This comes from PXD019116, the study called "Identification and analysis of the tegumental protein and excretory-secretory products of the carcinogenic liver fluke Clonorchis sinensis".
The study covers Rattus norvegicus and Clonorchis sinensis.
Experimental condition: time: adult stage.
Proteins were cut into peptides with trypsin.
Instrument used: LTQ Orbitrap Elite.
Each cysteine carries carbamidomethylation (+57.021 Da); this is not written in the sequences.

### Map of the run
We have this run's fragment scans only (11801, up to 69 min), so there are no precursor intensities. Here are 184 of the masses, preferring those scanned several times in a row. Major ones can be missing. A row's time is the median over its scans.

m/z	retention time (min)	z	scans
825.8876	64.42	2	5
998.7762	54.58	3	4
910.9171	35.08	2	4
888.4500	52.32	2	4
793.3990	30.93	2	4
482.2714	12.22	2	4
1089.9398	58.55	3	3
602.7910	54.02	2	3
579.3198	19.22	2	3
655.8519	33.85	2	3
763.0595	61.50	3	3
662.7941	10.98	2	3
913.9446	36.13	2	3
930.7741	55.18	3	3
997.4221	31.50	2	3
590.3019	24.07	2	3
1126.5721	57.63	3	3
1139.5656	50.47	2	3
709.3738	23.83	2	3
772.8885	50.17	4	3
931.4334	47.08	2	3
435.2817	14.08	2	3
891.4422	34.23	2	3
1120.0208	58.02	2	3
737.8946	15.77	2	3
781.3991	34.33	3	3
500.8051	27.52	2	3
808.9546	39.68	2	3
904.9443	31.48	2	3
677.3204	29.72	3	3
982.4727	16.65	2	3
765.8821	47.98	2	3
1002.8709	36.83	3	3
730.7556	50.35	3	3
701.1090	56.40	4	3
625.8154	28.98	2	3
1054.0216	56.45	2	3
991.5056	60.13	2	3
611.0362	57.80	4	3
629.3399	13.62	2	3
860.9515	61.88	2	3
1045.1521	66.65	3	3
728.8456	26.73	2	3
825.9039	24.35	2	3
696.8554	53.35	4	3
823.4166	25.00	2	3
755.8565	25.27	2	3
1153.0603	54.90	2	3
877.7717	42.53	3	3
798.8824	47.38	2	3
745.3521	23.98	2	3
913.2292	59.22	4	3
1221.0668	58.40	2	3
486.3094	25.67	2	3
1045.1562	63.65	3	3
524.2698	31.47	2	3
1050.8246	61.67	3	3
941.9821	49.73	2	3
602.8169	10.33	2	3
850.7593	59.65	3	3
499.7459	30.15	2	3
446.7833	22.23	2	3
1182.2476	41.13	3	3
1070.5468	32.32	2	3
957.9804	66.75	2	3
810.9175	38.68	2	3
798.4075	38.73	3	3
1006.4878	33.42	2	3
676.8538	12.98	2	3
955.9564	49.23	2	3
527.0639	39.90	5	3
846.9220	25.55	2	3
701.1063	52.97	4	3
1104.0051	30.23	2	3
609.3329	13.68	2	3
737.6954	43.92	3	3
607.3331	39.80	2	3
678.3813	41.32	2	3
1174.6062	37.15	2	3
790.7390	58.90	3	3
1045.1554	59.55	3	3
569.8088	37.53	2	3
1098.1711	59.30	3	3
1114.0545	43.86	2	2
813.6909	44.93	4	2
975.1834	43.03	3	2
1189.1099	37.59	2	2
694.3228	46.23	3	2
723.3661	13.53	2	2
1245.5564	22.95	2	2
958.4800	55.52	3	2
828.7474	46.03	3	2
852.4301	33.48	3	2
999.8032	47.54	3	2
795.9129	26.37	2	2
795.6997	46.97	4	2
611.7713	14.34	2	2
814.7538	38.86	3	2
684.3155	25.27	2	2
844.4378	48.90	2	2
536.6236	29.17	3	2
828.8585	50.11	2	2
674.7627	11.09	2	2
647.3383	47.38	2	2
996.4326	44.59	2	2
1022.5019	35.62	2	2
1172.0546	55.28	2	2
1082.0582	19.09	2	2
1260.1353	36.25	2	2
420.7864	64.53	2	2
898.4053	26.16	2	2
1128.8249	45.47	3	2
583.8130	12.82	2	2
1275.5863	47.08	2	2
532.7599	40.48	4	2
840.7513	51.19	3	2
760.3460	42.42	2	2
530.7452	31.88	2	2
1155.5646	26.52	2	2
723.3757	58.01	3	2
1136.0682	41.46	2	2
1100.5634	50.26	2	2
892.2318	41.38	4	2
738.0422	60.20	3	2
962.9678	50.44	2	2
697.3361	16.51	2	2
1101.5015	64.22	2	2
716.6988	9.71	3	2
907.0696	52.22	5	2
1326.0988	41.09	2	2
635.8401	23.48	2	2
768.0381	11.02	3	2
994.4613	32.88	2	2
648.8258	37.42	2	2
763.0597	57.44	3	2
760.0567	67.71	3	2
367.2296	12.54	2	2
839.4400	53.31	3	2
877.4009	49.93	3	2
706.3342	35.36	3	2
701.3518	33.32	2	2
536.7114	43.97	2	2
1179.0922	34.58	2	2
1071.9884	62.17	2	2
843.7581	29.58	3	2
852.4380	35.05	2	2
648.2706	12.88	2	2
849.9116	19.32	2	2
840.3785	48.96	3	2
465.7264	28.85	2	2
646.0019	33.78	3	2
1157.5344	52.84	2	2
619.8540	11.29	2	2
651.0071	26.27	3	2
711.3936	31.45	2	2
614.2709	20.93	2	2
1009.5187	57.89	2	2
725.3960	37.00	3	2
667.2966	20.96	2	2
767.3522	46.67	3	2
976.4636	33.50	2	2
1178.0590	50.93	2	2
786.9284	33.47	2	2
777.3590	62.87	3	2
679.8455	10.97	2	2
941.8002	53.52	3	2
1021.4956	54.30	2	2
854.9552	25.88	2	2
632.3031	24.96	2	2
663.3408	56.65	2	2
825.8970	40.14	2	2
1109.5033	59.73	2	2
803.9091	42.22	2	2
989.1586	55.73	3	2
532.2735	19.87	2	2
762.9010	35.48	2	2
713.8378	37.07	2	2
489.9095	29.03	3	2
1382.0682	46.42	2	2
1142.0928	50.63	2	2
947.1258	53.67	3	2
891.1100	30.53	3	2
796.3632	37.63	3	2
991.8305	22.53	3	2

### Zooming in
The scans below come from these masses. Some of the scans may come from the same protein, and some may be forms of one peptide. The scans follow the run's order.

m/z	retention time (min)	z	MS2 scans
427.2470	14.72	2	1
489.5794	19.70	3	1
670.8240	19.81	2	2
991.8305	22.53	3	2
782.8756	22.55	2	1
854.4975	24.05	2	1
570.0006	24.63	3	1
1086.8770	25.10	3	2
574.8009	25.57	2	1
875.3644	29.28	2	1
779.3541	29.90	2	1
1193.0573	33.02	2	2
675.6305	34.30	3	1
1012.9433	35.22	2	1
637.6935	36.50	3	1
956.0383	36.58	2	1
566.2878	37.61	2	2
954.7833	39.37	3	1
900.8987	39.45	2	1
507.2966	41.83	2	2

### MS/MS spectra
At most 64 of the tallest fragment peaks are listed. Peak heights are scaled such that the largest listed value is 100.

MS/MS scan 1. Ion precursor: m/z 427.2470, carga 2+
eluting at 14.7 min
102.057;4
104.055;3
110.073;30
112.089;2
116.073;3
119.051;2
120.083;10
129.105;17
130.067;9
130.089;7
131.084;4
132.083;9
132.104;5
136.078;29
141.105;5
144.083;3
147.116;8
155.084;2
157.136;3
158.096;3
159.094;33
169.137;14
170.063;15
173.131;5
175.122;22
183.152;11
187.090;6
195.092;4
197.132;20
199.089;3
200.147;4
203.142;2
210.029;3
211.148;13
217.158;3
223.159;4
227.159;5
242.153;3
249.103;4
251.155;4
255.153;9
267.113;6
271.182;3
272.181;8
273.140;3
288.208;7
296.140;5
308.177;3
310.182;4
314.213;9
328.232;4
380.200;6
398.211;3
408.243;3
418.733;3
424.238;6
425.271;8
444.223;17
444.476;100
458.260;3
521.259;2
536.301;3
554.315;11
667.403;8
What it could be: unknown

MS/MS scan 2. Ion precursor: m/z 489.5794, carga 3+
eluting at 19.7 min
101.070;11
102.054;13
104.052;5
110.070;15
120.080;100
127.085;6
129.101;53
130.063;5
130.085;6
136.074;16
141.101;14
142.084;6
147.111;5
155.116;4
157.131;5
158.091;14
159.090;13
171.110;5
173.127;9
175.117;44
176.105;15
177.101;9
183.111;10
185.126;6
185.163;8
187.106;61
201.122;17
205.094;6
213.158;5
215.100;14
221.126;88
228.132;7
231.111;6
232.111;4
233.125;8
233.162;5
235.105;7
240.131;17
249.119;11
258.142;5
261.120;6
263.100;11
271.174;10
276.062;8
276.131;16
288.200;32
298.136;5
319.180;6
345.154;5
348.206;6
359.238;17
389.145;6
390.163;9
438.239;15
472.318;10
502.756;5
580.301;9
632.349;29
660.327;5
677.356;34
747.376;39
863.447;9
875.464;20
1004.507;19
What it could be:
* TFDVEKDCIALR [99%]
Source protein: Annexin (CLF_101908, G7Y6U9)
Identified fragments: 120.080: imm(F); 221.126: a2; 187.106: int(DV-28); 175.117: y1; 747.376: y6; 288.200: y2; 632.349: y5; 875.464: y7; 1004.507: y8; 359.238: y3; 240.131: int(EK-18); 438.239: y7(2+); 215.100: int(DV); 158.091: y1-17; 102.054: imm(E); 263.100: int(FD); 249.119: b2; 271.174: y2-17; 472.318: y4; 276.062: int(DC); 235.105: int(FD-28); 389.145: int(DCI); 231.111: b2-18; 185.126: int(IA); 345.154: int(CIA); 502.756: y8(2+); 258.142: int(EK); 157.131: int(IA-28)

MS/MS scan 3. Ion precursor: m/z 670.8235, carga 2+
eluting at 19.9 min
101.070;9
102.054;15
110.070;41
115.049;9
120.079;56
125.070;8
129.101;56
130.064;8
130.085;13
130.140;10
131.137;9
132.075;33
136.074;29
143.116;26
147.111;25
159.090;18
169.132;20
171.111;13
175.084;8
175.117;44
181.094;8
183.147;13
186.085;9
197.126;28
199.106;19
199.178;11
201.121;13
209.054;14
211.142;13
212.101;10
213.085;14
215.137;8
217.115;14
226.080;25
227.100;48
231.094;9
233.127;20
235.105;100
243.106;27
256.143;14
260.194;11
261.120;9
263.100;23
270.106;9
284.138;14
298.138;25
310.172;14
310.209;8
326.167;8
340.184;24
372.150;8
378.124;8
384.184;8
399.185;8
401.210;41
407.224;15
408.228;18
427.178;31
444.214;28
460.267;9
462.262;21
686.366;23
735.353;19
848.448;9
What it could be:
* NQEPWPEAEIK [75%]
Source protein: Glutathione peroxidase (PHGPx1, A0SWV9), if the peptide is right
Identified fragments: 129.101: y1-18; 243.106: b2; 147.111: y1; 226.080: b2-17; 686.366: y6; 159.090: imm(W); 102.054: imm(E); 130.085: y1-17; 260.194: y2; 101.070: imm(Q); 372.150: b3

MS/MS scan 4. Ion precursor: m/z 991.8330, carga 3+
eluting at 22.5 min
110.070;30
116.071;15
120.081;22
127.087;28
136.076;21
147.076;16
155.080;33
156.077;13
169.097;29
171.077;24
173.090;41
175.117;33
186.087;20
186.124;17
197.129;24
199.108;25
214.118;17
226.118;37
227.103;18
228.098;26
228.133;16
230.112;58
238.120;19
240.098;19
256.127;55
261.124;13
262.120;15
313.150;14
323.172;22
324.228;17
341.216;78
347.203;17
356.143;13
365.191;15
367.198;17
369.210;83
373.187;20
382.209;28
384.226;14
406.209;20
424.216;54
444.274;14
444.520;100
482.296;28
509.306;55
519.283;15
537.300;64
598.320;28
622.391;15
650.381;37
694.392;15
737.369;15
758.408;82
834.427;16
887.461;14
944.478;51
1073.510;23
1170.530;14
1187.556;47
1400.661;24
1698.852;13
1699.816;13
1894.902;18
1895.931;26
What it could be:
* STGPPQFVQHPVGQINVNEGEPTNVTAR [90%]
Source protein: Titin (CSKR_103639, A0A8T1LZM1)
Identified fragments: 758.408: y7; 256.127: int(TGP); 944.478: y9; 1187.556: y11; 175.117: y1; 110.070: imm(H); 382.209: int(PVGQ); 228.098: b3-18; 1400.661: y13; 171.077: b2-18; 1073.510: y10; 120.081: imm(F); 323.172: int(PPQ); 373.187: int(PQF); 347.203: y3; 737.369: int(PQFVQH); 365.191: int(VQH); 1170.530: y11-17; 887.461: y8; 313.150: int(PTN); 1698.852: y16

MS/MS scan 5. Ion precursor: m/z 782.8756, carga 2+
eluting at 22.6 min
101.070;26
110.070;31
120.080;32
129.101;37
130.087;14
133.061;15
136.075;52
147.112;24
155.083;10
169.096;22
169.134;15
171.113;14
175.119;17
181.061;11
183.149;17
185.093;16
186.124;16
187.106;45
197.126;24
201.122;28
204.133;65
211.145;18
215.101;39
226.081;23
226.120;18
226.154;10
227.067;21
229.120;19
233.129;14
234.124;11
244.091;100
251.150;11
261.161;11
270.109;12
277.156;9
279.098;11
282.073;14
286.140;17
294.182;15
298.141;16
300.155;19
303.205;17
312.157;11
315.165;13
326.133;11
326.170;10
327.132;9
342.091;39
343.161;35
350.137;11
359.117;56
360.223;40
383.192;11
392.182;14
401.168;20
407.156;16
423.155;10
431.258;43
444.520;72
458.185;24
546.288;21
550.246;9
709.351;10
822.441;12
What it could be:
* VDQDVADIYDAGVGK [99%]
Source protein: Annexin (CLF_101908, G7Y6U9)
Identified fragments: 244.091: int(DAG); 204.133: y2; 359.117: int(DQD); 136.075: imm(Y); 187.106: a2; 431.258: y5; 360.223: y4; 215.101: b2; 129.101: y1-18; 343.161: b3; 101.070: imm(Q); 147.112: y1; 458.185: b4; 546.288: y6; 401.168: int(DVAD); 300.155: int(ADI); 303.205: y3; 286.140: int(DVA); 186.124: y2-18; 407.156: int(YDAG); 130.087: y1-17; 392.182: int(DIY); 315.165: a3; 822.441: y8; 326.133: b3-17; 709.351: y7

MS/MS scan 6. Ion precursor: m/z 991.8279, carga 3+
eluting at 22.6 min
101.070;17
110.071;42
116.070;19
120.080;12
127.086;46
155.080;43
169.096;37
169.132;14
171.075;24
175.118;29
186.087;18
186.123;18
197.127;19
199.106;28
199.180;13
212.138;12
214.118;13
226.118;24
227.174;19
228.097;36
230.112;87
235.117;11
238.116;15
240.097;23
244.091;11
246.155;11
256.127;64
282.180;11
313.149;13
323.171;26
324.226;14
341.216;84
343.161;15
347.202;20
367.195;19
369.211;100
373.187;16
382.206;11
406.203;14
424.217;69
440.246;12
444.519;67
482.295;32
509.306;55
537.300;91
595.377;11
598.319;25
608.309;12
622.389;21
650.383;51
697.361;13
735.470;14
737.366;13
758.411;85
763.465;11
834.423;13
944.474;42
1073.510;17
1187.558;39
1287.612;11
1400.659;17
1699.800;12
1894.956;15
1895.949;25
Same precursor as scan 4 and at about the same time. Shared peaks include that scan's y1, y3, y7, y9, y10, y11 and y13.
What it could be:
* STGPPQFVQHPVGQINVNEGEPTNVTAR [90%]
Source protein: Titin (CSKR_103639, A0A8T1LZM1)
Identified fragments: 758.411: y7; 256.127: int(TGP); 110.071: imm(H); 944.474: y9; 1187.558: y11; 228.097: b3-18; 175.118: y1; 323.171: int(PPQ); 1895.949: y18 13C; 171.075: b2-18; 347.202: y3; 1400.659: y13; 101.070: imm(Q); 1073.510: y10; 373.187: int(PQF); 343.161: b4; 1894.956: y18; 238.116: int(TGP-18); 313.149: int(PTN); 737.366: int(PQFVQH); 697.361: int(PPQFVQ); 120.080: imm(F); 246.155: y2; 382.206: int(PVGQ)

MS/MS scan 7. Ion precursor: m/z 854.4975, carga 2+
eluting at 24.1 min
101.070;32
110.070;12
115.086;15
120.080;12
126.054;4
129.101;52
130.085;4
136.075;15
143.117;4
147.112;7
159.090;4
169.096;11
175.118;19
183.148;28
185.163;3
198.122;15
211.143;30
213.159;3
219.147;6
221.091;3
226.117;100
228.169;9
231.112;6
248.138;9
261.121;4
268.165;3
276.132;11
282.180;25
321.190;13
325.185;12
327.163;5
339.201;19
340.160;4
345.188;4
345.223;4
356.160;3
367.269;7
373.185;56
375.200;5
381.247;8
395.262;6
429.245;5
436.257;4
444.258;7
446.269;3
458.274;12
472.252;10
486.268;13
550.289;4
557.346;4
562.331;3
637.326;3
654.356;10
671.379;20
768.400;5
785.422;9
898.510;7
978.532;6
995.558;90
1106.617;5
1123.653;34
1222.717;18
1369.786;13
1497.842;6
What it could be:
* LPQFVKPLNPQTGLR [99%]
Source protein: Titin (CSKR_103639, A0A8T1LZM1)
Identified fragments: 226.117: int(PQ); 995.558: y9; 373.185: int(PQF); 1123.653: y10; 101.070: imm(Q); 211.143: b2; 183.148: a2; 671.379: y6; 175.118: y1; 339.201: b3; 1222.717: y11; 198.122: int(PQ-28); 321.190: b3-18; 486.268: b4; 1369.786: y12; 120.080: imm(F); 458.274: a4; 325.185: int(PLN); 276.132: int(QF); 654.356: y6-17; 472.252: int(PQFV); 228.169: int(VK); 248.138: int(QF-28); 785.422: y7; 898.510: y8; 1497.842: y13; 978.532: y9-17; 429.245: y4-17; 768.400: y7-17; 375.200: int(QFV); 327.163: int(PQT); 1106.617: y10-17; 345.223: y3; 340.160: int(NPQ); 562.331: y10(2+); 446.269: y4

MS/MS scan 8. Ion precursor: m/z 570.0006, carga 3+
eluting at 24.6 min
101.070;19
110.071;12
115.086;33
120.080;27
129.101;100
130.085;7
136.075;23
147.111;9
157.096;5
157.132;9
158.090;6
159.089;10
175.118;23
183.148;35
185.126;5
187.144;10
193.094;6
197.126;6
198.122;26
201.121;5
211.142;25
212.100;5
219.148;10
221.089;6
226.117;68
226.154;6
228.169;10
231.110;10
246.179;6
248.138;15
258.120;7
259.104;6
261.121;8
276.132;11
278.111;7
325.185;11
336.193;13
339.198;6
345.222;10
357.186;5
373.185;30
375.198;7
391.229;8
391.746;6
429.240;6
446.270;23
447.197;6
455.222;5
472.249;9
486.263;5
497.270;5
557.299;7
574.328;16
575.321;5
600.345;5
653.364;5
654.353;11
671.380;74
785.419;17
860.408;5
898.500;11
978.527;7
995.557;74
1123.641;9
Same neutral mass as scan 7, in a different charge state. Recurring here: scan 7's y1, y3, y4, y6, y7, y8, y9 and y10.
What it could be:
* LPQFVKPLNPQTGLR [99%]
Source protein: Titin (CSKR_103639, A0A8T1LZM1)
Identified fragments: 671.380: y6; 995.557: y9; 226.117: int(PQ); 183.148: a2; 373.185: int(PQF); 120.080: imm(F); 198.122: int(PQ-28); 211.142: b2; 446.270: y4; 175.118: y1; 101.070: imm(Q); 785.419: y7; 574.328: y5; 248.138: int(QF-28); 336.193: y6(2+); 276.132: int(QF); 325.185: int(PLN); 898.500: y8; 654.353: y6-17; 228.169: int(VK); 345.222: y3; 472.249: int(PQFV); 1123.641: y10; 375.198: int(QFV); 557.299: y5-17; 978.527: y9-17; 158.090: y1-17; 339.198: b3; 429.240: y4-17; 226.154: int(KP); 212.100: int(NP); 653.364: y6-18; 497.270: int(PQTGL); 600.345: int(PQFVK); 486.263: b4

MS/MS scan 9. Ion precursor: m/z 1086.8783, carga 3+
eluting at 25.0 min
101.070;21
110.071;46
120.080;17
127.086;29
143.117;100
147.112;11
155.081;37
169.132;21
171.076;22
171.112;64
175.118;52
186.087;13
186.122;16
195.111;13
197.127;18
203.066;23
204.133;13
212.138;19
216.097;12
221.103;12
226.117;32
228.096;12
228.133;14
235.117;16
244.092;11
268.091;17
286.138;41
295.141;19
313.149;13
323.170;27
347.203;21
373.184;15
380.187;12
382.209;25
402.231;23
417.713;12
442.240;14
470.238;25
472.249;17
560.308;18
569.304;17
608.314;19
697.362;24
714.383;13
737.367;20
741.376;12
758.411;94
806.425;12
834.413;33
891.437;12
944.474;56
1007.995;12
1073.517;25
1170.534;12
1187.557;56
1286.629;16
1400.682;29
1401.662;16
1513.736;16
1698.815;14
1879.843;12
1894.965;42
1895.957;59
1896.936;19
Compared with scan 4, this peptide measures about 285.14 Da heavier. Shared peaks include scan 4's y1, y3, y7, y9, y10, y11, y13 and y16.
What it could be:
* GLDSTGPPQFVQHPVGQINVNEGEPTNVTAR [90%]
Source protein: Titin (CSKR_103639, A0A8T1LZM1)
Identified fragments: 143.117: a2; 758.411: y7; 171.112: b2; 1895.957: y18 13C; 944.474: y9; 1187.557: y11; 175.118: y1; 110.071: imm(H); 1894.965: y18; 286.138: b3; 155.081: int(GP); 226.117: int(PQ); 127.086: int(GP-28); 1400.682: y13; 323.170: int(PPQ); 1073.517: y10; 470.238: int(PPQF); 382.209: int(PVGQ); 697.362: int(PPQFVQ); 203.066: int(DS); 169.132: int(PV-28); 347.203: y3; 101.070: imm(Q); 737.367: int(PQFVQH); 197.127: int(PV); 560.308: y5; 120.080: imm(F); 569.304: int(PPQFV); 472.249: int(PQFV); 1513.736: y14; 1286.629: y12; 235.117: int(HP); 373.184: int(PQF); 1698.815: y16; 228.133: int(VQ); 195.111: int(PP); 186.087: int(GQ); 313.149: int(PTN); 1170.534: y11-17; 1007.995: y19-17(2+); 216.097: int(TN); 741.376: y7-17; 380.187: int(GPPQ); 244.092: int(NE)

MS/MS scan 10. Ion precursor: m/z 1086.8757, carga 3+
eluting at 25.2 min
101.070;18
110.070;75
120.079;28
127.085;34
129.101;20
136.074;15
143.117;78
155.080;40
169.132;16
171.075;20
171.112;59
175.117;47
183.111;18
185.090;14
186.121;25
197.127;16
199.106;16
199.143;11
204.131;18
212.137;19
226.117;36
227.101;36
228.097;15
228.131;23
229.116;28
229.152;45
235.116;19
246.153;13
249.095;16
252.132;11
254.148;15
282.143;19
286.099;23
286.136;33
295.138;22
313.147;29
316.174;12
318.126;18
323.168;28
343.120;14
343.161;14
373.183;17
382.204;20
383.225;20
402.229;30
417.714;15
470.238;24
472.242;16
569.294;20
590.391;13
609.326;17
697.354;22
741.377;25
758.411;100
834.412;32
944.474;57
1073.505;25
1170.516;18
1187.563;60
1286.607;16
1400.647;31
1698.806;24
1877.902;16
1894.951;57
Same precursor as scan 9 and at about the same time. The peaks in common include scan 9's y1, y7, y9, y10, y11, y12, y16 and y18.
What it could be:
* GLDSTGPPQFVQHPVGQINVNEGEPTNVTAR [90%]
Source protein: Titin (CSKR_103639, A0A8T1LZM1)
Identified fragments: 758.411: y7; 143.117: a2; 110.070: imm(H); 1187.563: y11; 171.112: b2; 944.474: y9; 1894.951: y18; 175.117: y1; 286.136: b3; 1400.647: y13; 313.147: int(PTN); 323.168: int(PPQ); 120.079: imm(F); 741.377: y7-17; 1073.505: y10; 1698.806: y16; 470.238: int(PPQF); 295.138: int(PTN-18); 382.204: int(PVGQ); 101.070: imm(Q); 1170.516: y11-17; 373.183: int(PQF); 1877.902: y18-17; 1286.607: y12; 254.148: int(PVG); 343.161: int(VNE); 246.153: y2; 252.132: int(GPP)

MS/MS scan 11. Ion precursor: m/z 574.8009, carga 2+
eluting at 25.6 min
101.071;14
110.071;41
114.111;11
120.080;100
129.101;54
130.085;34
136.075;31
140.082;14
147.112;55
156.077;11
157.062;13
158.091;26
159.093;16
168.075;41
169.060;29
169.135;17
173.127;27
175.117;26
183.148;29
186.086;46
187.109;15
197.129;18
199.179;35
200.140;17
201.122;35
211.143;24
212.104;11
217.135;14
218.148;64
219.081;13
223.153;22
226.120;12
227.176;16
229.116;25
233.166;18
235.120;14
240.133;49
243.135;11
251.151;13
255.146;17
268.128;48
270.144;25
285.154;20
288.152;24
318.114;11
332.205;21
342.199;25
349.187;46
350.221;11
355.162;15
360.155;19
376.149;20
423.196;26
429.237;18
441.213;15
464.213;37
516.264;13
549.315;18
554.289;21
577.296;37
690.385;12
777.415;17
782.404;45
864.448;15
What it could be:
* QGVSSILDMAK [99%]
Source protein: Annexin (CLF_101908, G7Y6U9)
Identified fragments: 218.148: y2; 147.112: y1; 129.101: y1-18; 268.128: b3-17; 186.086: b2; 349.187: y3; 782.404: b8-18; 168.075: b2-18; 464.213: y4; 577.296: y5; 201.122: y2-17; 130.085: y1-17; 169.060: b2-17; 158.091: a2; 229.116: int(LD); 270.144: int(SSI-18); 342.199: int(ILD); 288.152: int(SSI); 554.289: b6-18; 285.154: b3; 360.155: int(LDM); 777.415: y7; 864.448: y8; 355.162: b4-17; 101.071: a1; 690.385: y6

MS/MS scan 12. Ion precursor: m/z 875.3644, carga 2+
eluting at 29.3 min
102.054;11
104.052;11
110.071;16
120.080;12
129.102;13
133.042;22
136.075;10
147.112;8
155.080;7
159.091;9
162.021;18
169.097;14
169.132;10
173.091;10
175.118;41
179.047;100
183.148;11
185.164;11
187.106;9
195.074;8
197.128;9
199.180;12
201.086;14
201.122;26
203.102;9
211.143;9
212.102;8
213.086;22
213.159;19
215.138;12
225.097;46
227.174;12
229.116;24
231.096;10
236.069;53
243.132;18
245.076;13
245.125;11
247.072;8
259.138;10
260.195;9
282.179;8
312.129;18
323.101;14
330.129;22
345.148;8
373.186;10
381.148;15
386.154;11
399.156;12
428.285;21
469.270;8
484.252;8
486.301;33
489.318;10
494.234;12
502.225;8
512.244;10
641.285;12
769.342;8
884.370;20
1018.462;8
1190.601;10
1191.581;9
What it could be:
* SHSSLEQDIDSDLSGC [99%]
Source protein: Annexin (CLF_101908, G7Y6U9)
Identified fragments: 179.047: y1; 236.069: y2; 225.097: b2; 133.042: imm(C(cam)); 884.370: b8; 312.129: b3; 110.071: imm(H); 381.148: b4-18; 323.101: y3; 641.285: b6; 399.156: b4; 494.234: b5-18; 102.054: imm(E); 512.244: b5; 769.342: b7; 484.252: a5

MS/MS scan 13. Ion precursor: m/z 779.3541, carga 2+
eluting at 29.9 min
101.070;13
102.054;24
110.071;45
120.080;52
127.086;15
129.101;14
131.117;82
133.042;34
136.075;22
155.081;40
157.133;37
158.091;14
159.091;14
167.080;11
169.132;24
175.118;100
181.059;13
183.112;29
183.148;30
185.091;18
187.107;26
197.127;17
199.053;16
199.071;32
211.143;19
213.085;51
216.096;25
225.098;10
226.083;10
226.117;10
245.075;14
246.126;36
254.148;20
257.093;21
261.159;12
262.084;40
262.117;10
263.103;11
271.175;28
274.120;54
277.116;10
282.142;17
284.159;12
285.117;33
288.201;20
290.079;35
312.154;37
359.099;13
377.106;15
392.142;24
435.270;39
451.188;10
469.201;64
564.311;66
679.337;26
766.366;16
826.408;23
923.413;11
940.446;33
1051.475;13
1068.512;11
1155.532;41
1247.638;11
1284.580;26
What it could be:
* LCESQNFDEFLR [99%]
Source protein: Fatty acid-binding protein (Q8MUC1)
Identified fragments: 175.118: y1; 564.311: y4; 274.120: b2; 120.080: imm(F); 1155.532: y9; 435.270: y3; 246.126: a2; 133.042: imm(C(cam)); 940.446: y7; 271.175: y2-17; 679.337: y5; 1284.580: y10; 392.142: int(FDE); 102.054: imm(E); 826.408: y6; 288.201: y2; 158.091: y1-17; 101.070: imm(Q); 1051.475: y8-17; 923.413: y7-17; 1068.512: y8

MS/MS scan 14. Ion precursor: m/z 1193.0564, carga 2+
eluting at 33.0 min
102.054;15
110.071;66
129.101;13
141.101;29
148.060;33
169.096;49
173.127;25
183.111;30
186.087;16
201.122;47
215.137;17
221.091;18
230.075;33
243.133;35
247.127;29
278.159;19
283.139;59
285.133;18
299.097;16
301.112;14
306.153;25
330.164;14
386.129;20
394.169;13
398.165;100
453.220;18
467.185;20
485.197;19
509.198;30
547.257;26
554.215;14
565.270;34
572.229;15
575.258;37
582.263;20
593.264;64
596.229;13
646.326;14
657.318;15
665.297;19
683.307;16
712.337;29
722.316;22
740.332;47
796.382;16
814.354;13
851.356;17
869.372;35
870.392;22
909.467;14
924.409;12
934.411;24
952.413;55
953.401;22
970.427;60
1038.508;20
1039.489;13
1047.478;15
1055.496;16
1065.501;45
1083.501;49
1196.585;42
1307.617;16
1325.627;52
What it could be:
* ESAPAHFETIIEPANDSSLEVE [90%]
Source protein: Titin (CSKR_103639, A0A8T1LZM1)
Identified fragments: 398.165: int(PAND); 110.071: imm(H); 593.264: b6; 970.427: b9; 283.139: int(PAN); 952.413: b9-18; 1325.627: b12; 1083.501: b10; 740.332: b7; 1065.501: b10-18; 1196.585: b11; 575.258: b6-18; 869.372: b8; 565.270: a6; 148.060: y1; 247.127: y2; 712.337: a7; 306.153: int(PAH); 722.316: b7-18; 582.263: int(PAHFE); 485.197: int(PANDS); 453.220: int(PAHF); 851.356: b8-18; 683.307: int(PAHFET); 1307.617: b12-18; 102.054: a1; 572.229: int(PANDSS); 301.112: int(AND); 330.164: int(SLE)

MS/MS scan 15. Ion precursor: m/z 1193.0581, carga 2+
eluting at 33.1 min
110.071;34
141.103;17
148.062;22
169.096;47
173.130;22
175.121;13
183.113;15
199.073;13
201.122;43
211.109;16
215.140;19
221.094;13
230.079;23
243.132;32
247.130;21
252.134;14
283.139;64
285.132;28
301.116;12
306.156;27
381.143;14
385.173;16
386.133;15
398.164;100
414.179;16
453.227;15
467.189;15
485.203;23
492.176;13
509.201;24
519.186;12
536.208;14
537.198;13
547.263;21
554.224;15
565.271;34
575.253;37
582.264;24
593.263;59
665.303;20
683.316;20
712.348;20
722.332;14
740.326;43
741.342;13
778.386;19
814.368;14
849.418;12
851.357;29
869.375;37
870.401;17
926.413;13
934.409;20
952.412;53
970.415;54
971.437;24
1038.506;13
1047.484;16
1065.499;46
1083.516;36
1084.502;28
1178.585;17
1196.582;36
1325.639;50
Same precursor as scan 14 and at about the same time. Shared peaks include scan 14's b7, b8, b9, b10, b11, b12, y1 and y2.
What it could be:
* ESAPAHFETIIEPANDSSLEVE [90%]
Source protein: Titin (CSKR_103639, A0A8T1LZM1)
Identified fragments: 398.164: int(PAND); 283.139: int(PAN); 593.263: b6; 970.415: b9; 952.412: b9-18; 1325.639: b12; 1065.499: b10-18; 740.326: b7; 869.375: b8; 575.253: b6-18; 1083.516: b10; 1196.582: b11; 565.271: a6; 110.071: imm(H); 851.357: b8-18; 306.156: int(PAH); 582.264: int(PAHFE); 148.062: y1; 247.130: y2; 683.316: int(PAHFET); 1178.585: b11-18; 385.173: b4; 414.179: int(HFE); 453.227: int(PAHF); 722.332: b7-18; 199.073: b2-18; 301.116: int(AND)

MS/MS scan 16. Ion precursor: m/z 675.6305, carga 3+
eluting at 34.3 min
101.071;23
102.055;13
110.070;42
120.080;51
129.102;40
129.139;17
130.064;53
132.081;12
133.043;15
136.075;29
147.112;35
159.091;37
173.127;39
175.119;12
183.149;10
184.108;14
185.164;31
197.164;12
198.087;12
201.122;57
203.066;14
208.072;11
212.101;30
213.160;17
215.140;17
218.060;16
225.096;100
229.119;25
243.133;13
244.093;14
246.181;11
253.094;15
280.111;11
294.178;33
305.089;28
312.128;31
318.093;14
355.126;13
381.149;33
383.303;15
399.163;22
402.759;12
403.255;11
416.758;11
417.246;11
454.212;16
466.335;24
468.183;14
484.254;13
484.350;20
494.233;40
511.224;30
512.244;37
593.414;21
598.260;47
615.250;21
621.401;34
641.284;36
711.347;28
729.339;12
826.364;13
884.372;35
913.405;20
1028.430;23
Relative to scan 12, the neutral mass is about 275.16 Da heavier. Recurring here: scan 12's b2, b3, b4, b5, b6 and b8. Shifted by that mass: scan 12's y1 to 454.212 (y3 here), y2 to 511.224 (y4 here), y3 to 598.260 (y5 here).
What it could be:
* SHSSLEQDIDSDLSGCFK [99%]
Source protein: Annexin (CLF_101908, G7Y6U9)
Identified fragments: 225.096: b2; 201.122: int(SL); 120.080: imm(F); 598.260: y5; 110.070: imm(H); 494.233: b5-18; 129.102: y1-18; 173.127: int(SL-28); 512.244: b5; 641.284: b6; 147.112: y1; 884.372: b8; 294.178: y2; 381.149: b4-18; 312.128: b3; 511.224: y4; 711.347: y6; 305.089: int(SGC); 229.119: int(DI); 1028.430: y9; 101.071: imm(Q); 399.163: b4; 913.405: y8; 215.140: int(LE-28); 218.060: int(GC); 454.212: y3; 133.043: imm(C(cam)); 318.093: int(DSD); 244.093: int(QD); 203.066: int(DS); 243.133: int(LE); 826.364: y7; 102.055: imm(E)

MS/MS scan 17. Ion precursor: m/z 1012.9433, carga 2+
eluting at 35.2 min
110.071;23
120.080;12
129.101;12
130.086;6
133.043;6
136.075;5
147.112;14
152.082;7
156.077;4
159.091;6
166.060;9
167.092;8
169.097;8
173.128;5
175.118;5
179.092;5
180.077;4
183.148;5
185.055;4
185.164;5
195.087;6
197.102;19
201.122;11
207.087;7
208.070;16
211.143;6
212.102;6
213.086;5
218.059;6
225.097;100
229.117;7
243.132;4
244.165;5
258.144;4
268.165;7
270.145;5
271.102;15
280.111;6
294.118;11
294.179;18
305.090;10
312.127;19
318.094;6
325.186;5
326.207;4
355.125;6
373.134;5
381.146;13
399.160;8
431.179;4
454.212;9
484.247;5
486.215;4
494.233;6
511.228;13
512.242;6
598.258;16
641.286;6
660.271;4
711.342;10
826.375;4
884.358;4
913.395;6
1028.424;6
The same neutral mass as scan 16, in a different charge state. Recurring here: that scan's y2, y3, y4, y5, y6, y7, y8 and y9.
What it could be:
* SHSSLEQDIDSDLSGCFK [99%]
Source protein: Annexin (CLF_101908, G7Y6U9)
Identified fragments: 225.097: b2; 110.071: imm(H); 197.102: a2; 312.127: b3; 294.179: y2; 598.258: y5; 147.112: y1; 511.228: y4; 381.146: b4-18; 120.080: imm(F); 129.101: y1-18; 201.122: int(SL); 294.118: b3-18; 711.342: y6; 305.090: int(SGC); 454.212: y3; 399.160: b4; 207.087: b2-18; 229.117: int(DI); 494.233: b5-18; 1028.424: y9; 913.395: y8; 130.086: y1-17; 641.286: b6; 218.059: int(GC); 512.242: b5; 133.043: imm(C(cam)); 484.247: a5; 173.128: int(SL-28); 373.134: int(EQD); 243.132: int(LE); 486.215: int(LEQD); 884.358: b8; 826.375: y7; 258.144: int(LSG)

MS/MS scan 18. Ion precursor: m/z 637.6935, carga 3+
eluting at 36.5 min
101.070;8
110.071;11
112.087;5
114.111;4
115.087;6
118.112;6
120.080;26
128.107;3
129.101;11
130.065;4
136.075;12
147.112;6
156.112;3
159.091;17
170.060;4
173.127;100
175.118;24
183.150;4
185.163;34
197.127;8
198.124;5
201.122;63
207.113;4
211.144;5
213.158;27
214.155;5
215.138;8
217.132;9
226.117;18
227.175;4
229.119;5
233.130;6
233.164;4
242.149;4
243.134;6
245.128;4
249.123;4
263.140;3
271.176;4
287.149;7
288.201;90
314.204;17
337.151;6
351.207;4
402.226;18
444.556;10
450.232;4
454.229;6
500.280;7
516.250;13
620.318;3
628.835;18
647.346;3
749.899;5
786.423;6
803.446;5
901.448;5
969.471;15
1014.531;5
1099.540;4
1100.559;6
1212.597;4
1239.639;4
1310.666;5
What it could be:
* TVLVIEPQIDFRPDLR [99%]
Source protein: Titin (CSKR_103639, A0A8T1LZM1)
Identified fragments: 173.127: a2; 288.201: y2; 201.122: b2; 185.163: int(VL-28); 213.158: int(VL); 120.080: imm(F); 175.118: y1; 226.117: int(PQ); 628.835: y10(2+); 402.226: y6(2+); 314.204: b3; 516.250: int(DFRP); 215.138: int(IE-28); 101.070: imm(Q); 500.280: y4; 786.423: y6-17; 243.134: int(IE); 454.229: int(PQID); 803.446: y6; 901.448: y7-17; 198.124: int(PQ-28); 749.899: y12(2+); 112.087: imm(R-17); 1014.531: y8-17; 214.155: int(QI-28); 271.176: y2-17; 1239.639: y10-17; 242.149: int(QI); 620.318: y10-17(2+)

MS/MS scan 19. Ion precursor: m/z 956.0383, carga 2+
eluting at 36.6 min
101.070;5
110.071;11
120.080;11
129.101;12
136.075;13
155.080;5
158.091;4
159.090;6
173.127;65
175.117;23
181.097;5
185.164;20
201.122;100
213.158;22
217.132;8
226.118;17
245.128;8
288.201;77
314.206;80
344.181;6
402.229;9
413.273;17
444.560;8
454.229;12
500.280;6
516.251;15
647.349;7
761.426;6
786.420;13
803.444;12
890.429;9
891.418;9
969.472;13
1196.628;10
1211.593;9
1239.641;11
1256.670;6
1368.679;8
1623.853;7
Same neutral mass as scan 18, in a different charge state and at about the same time. The peaks in common include scan 18's b2, b3, y1, y2, y4 and y6.
What it could be:
* TVLVIEPQIDFRPDLR [99%]
Source protein: Titin (CSKR_103639, A0A8T1LZM1)
Identified fragments: 201.122: b2; 314.206: b3; 288.201: y2; 173.127: a2; 175.117: y1; 213.158: int(VL); 185.164: int(VL-28); 413.273: b4; 226.118: int(PQ); 516.251: int(DFRP); 786.420: y6-17; 803.444: y6; 454.229: int(PQID); 120.080: imm(F); 1239.641: y10-17; 1368.679: y11-17; 1623.853: b14; 1256.670: y10; 500.280: y4; 101.070: imm(Q); 158.091: y1-17

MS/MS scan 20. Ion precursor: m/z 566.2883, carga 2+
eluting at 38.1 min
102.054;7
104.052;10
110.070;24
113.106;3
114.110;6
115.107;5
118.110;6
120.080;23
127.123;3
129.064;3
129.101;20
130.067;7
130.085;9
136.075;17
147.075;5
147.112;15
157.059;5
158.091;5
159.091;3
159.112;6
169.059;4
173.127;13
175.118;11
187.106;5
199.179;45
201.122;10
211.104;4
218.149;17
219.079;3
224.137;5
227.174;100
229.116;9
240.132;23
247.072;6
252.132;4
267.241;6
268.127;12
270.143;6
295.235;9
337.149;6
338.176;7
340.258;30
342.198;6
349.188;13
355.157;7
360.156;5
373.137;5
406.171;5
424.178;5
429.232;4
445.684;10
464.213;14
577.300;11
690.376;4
Relative to scan 11, the neutral mass is about 17.03 Da lighter. Shared peaks include scan 11's y1, y2, y3, y4, y5 and y6. Moved by the same mass: that scan's b2 to 169.059, b3 to 268.127.
What it could be:
* [Gln->pyro-Glu]-QGVSSILDMAK [99%]
Source protein: Annexin (CLF_101908, G7Y6U9)
Identified fragments: 240.132: a3; 129.101: y1-18; 218.149: y2; 147.112: y1; 464.213: y4; 349.188: y3; 268.127: b3; 577.300: y5; 104.052: imm(M); 201.122: y2-17; 130.085: y1-17; 355.157: b4; 337.149: b4-18; 342.198: int(ILD); 424.178: b5-18; 360.156: int(LDM); 429.232: int(SILD); 690.376: y6; 169.059: b2

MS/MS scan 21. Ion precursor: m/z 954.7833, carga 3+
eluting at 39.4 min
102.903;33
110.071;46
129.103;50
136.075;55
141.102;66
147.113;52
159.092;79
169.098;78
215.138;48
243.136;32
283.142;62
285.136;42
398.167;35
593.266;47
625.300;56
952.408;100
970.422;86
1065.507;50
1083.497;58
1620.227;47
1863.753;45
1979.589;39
Relative to scan 15, the neutral mass is about 477.23 Da heavier. Shared peaks include that scan's b6, b9 and b10. Shifted by that mass: that scan's y1 to 625.300 (y4 here).
What it could be:
* ESAPAHFETIIEPANDSSLEVEWYK [60%]
Source protein: Titin (CSKR_103639, A0A8T1LZM1), if the peptide is right
Identified fragments: 952.408: b9-18; 970.422: b9; 159.092: imm(W); 169.098: int(AP); 141.102: int(AP-28); 1083.497: b10; 625.300: y4; 136.075: imm(Y); 147.113: y1; 1065.507: b10-18; 129.103: y1-18; 215.138: int(TI); 593.266: b6; 110.071: imm(H); 285.136: int(HF); 398.167: int(PAND)

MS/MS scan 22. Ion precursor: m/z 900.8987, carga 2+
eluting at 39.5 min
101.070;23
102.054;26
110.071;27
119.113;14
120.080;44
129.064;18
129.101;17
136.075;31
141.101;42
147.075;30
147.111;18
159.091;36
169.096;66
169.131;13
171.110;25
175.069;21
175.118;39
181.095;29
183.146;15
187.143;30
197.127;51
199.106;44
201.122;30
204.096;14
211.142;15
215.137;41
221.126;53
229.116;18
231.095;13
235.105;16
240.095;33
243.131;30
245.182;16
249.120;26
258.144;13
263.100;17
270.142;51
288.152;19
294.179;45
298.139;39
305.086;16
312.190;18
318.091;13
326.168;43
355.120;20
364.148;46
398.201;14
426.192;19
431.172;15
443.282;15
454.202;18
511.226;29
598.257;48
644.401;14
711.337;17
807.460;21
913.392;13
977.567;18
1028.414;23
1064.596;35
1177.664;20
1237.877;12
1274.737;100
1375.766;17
Compared with scan 16, this peptide measures about 224.09 Da lighter. The peaks in common include that scan's y1, y2, y3, y4, y5, y6, y8 and y9. Moved by the same mass: scan 16's b5 to 288.152 (b3 here).
What it could be:
* SSLEQDIDSDLSGCFK [99%]
Source protein: Annexin (CLF_101908, G7Y6U9)
Identified fragments: 270.142: b3-18; 598.257: y5; 294.179: y2; 120.080: imm(F); 147.075: a2; 511.226: y4; 102.054: imm(E); 101.070: imm(Q); 1028.414: y9; 175.069: b2; 288.152: b3; 147.111: y1; 454.202: y3; 129.101: y1-18; 711.337: y6; 913.392: y8

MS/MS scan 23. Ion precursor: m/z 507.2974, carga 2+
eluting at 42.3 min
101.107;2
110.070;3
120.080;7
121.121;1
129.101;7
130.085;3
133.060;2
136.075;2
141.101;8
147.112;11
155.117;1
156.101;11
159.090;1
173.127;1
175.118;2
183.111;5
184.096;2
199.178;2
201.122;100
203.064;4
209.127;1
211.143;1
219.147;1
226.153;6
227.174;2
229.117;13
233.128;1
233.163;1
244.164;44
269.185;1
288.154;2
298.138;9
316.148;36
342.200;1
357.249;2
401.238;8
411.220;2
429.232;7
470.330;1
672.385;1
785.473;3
What it could be:
* DILSDLIPK [99%]
Source protein: Citrate synthase (CSKR_105539, A0A8T1MCD1)
Identified fragments: 201.122: a2; 244.164: y2; 316.148: int(LSD); 229.117: b2; 147.112: y1; 298.138: int(LSD-18); 401.238: a4; 129.101: y1-18; 429.232: b4; 226.153: y2-18; 203.064: int(SD); 130.085: y1-17; 785.473: y7; 199.178: int(IL-28); 227.174: int(IL); 411.220: b4-18; 357.249: y3; 101.107: imm(K); 342.200: b3; 672.385: y6; 470.330: y4; 211.143: int(IP)

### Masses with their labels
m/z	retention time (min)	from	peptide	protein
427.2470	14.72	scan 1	no label	-
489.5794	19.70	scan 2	TFDVEKDCIALR	Annexin (G7Y6U9)
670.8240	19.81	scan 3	NQEPWPEAEIK (uncertain)	PHGPx1, if the peptide is right
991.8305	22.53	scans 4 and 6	STGPPQFVQHPVGQINVNEGEPTNVTAR	Titin (A0A8T1LZM1)
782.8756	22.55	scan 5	VDQDVADIYDAGVGK	Annexin (G7Y6U9)
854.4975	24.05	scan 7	LPQFVKPLNPQTGLR	Titin (A0A8T1LZM1)
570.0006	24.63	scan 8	LPQFVKPLNPQTGLR	Titin (A0A8T1LZM1)
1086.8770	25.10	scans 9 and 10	GLDSTGPPQFVQHPVGQINVNEGEPTNVTAR	Titin (A0A8T1LZM1)
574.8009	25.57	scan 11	QGVSSILDMAK	Annexin (G7Y6U9)
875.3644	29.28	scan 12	SHSSLEQDIDSDLSGC	Annexin (G7Y6U9)
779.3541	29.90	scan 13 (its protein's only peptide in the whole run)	LCESQNFDEFLR	Fatty acid-binding protein (Q8MUC1) (rests on one peptide)
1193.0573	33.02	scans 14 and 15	ESAPAHFETIIEPANDSSLEVE	Titin (A0A8T1LZM1)
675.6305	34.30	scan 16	SHSSLEQDIDSDLSGCFK	Annexin (G7Y6U9)
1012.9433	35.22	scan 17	SHSSLEQDIDSDLSGCFK	Annexin (G7Y6U9)
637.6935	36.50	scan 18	TVLVIEPQIDFRPDLR	Titin (A0A8T1LZM1)
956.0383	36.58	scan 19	TVLVIEPQIDFRPDLR	Titin (A0A8T1LZM1)
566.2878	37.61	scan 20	[Gln->pyro-Glu]-QGVSSILDMAK	Annexin (G7Y6U9)
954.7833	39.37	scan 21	ESAPAHFETIIEPANDSSLEVEWYK (uncertain)	Titin (A0A8T1LZM1), if the peptide is right
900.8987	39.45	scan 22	SSLEQDIDSDLSGCFK	Annexin (G7Y6U9)
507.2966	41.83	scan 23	DILSDLIPK	Citrate synthase (A0A8T1MCD1)

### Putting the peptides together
- Scans 2, 5, 11, 12, 16, 17, 20 and 22: 6 peptides of Annexin (CLF_101908, G7Y6U9). These scans cover residues 24-35, 149-166 and 191-216 of its 349 residues.
- Scans 4, 6, 7, 8, 9, 10, 14, 15, 18 and 19: 5 peptides of Titin (CSKR_103639, A0A8T1LZM1). These scans cover residues 364-394, 512-548 and 742-757 of its 974 residues. Scan 21 may belong here too.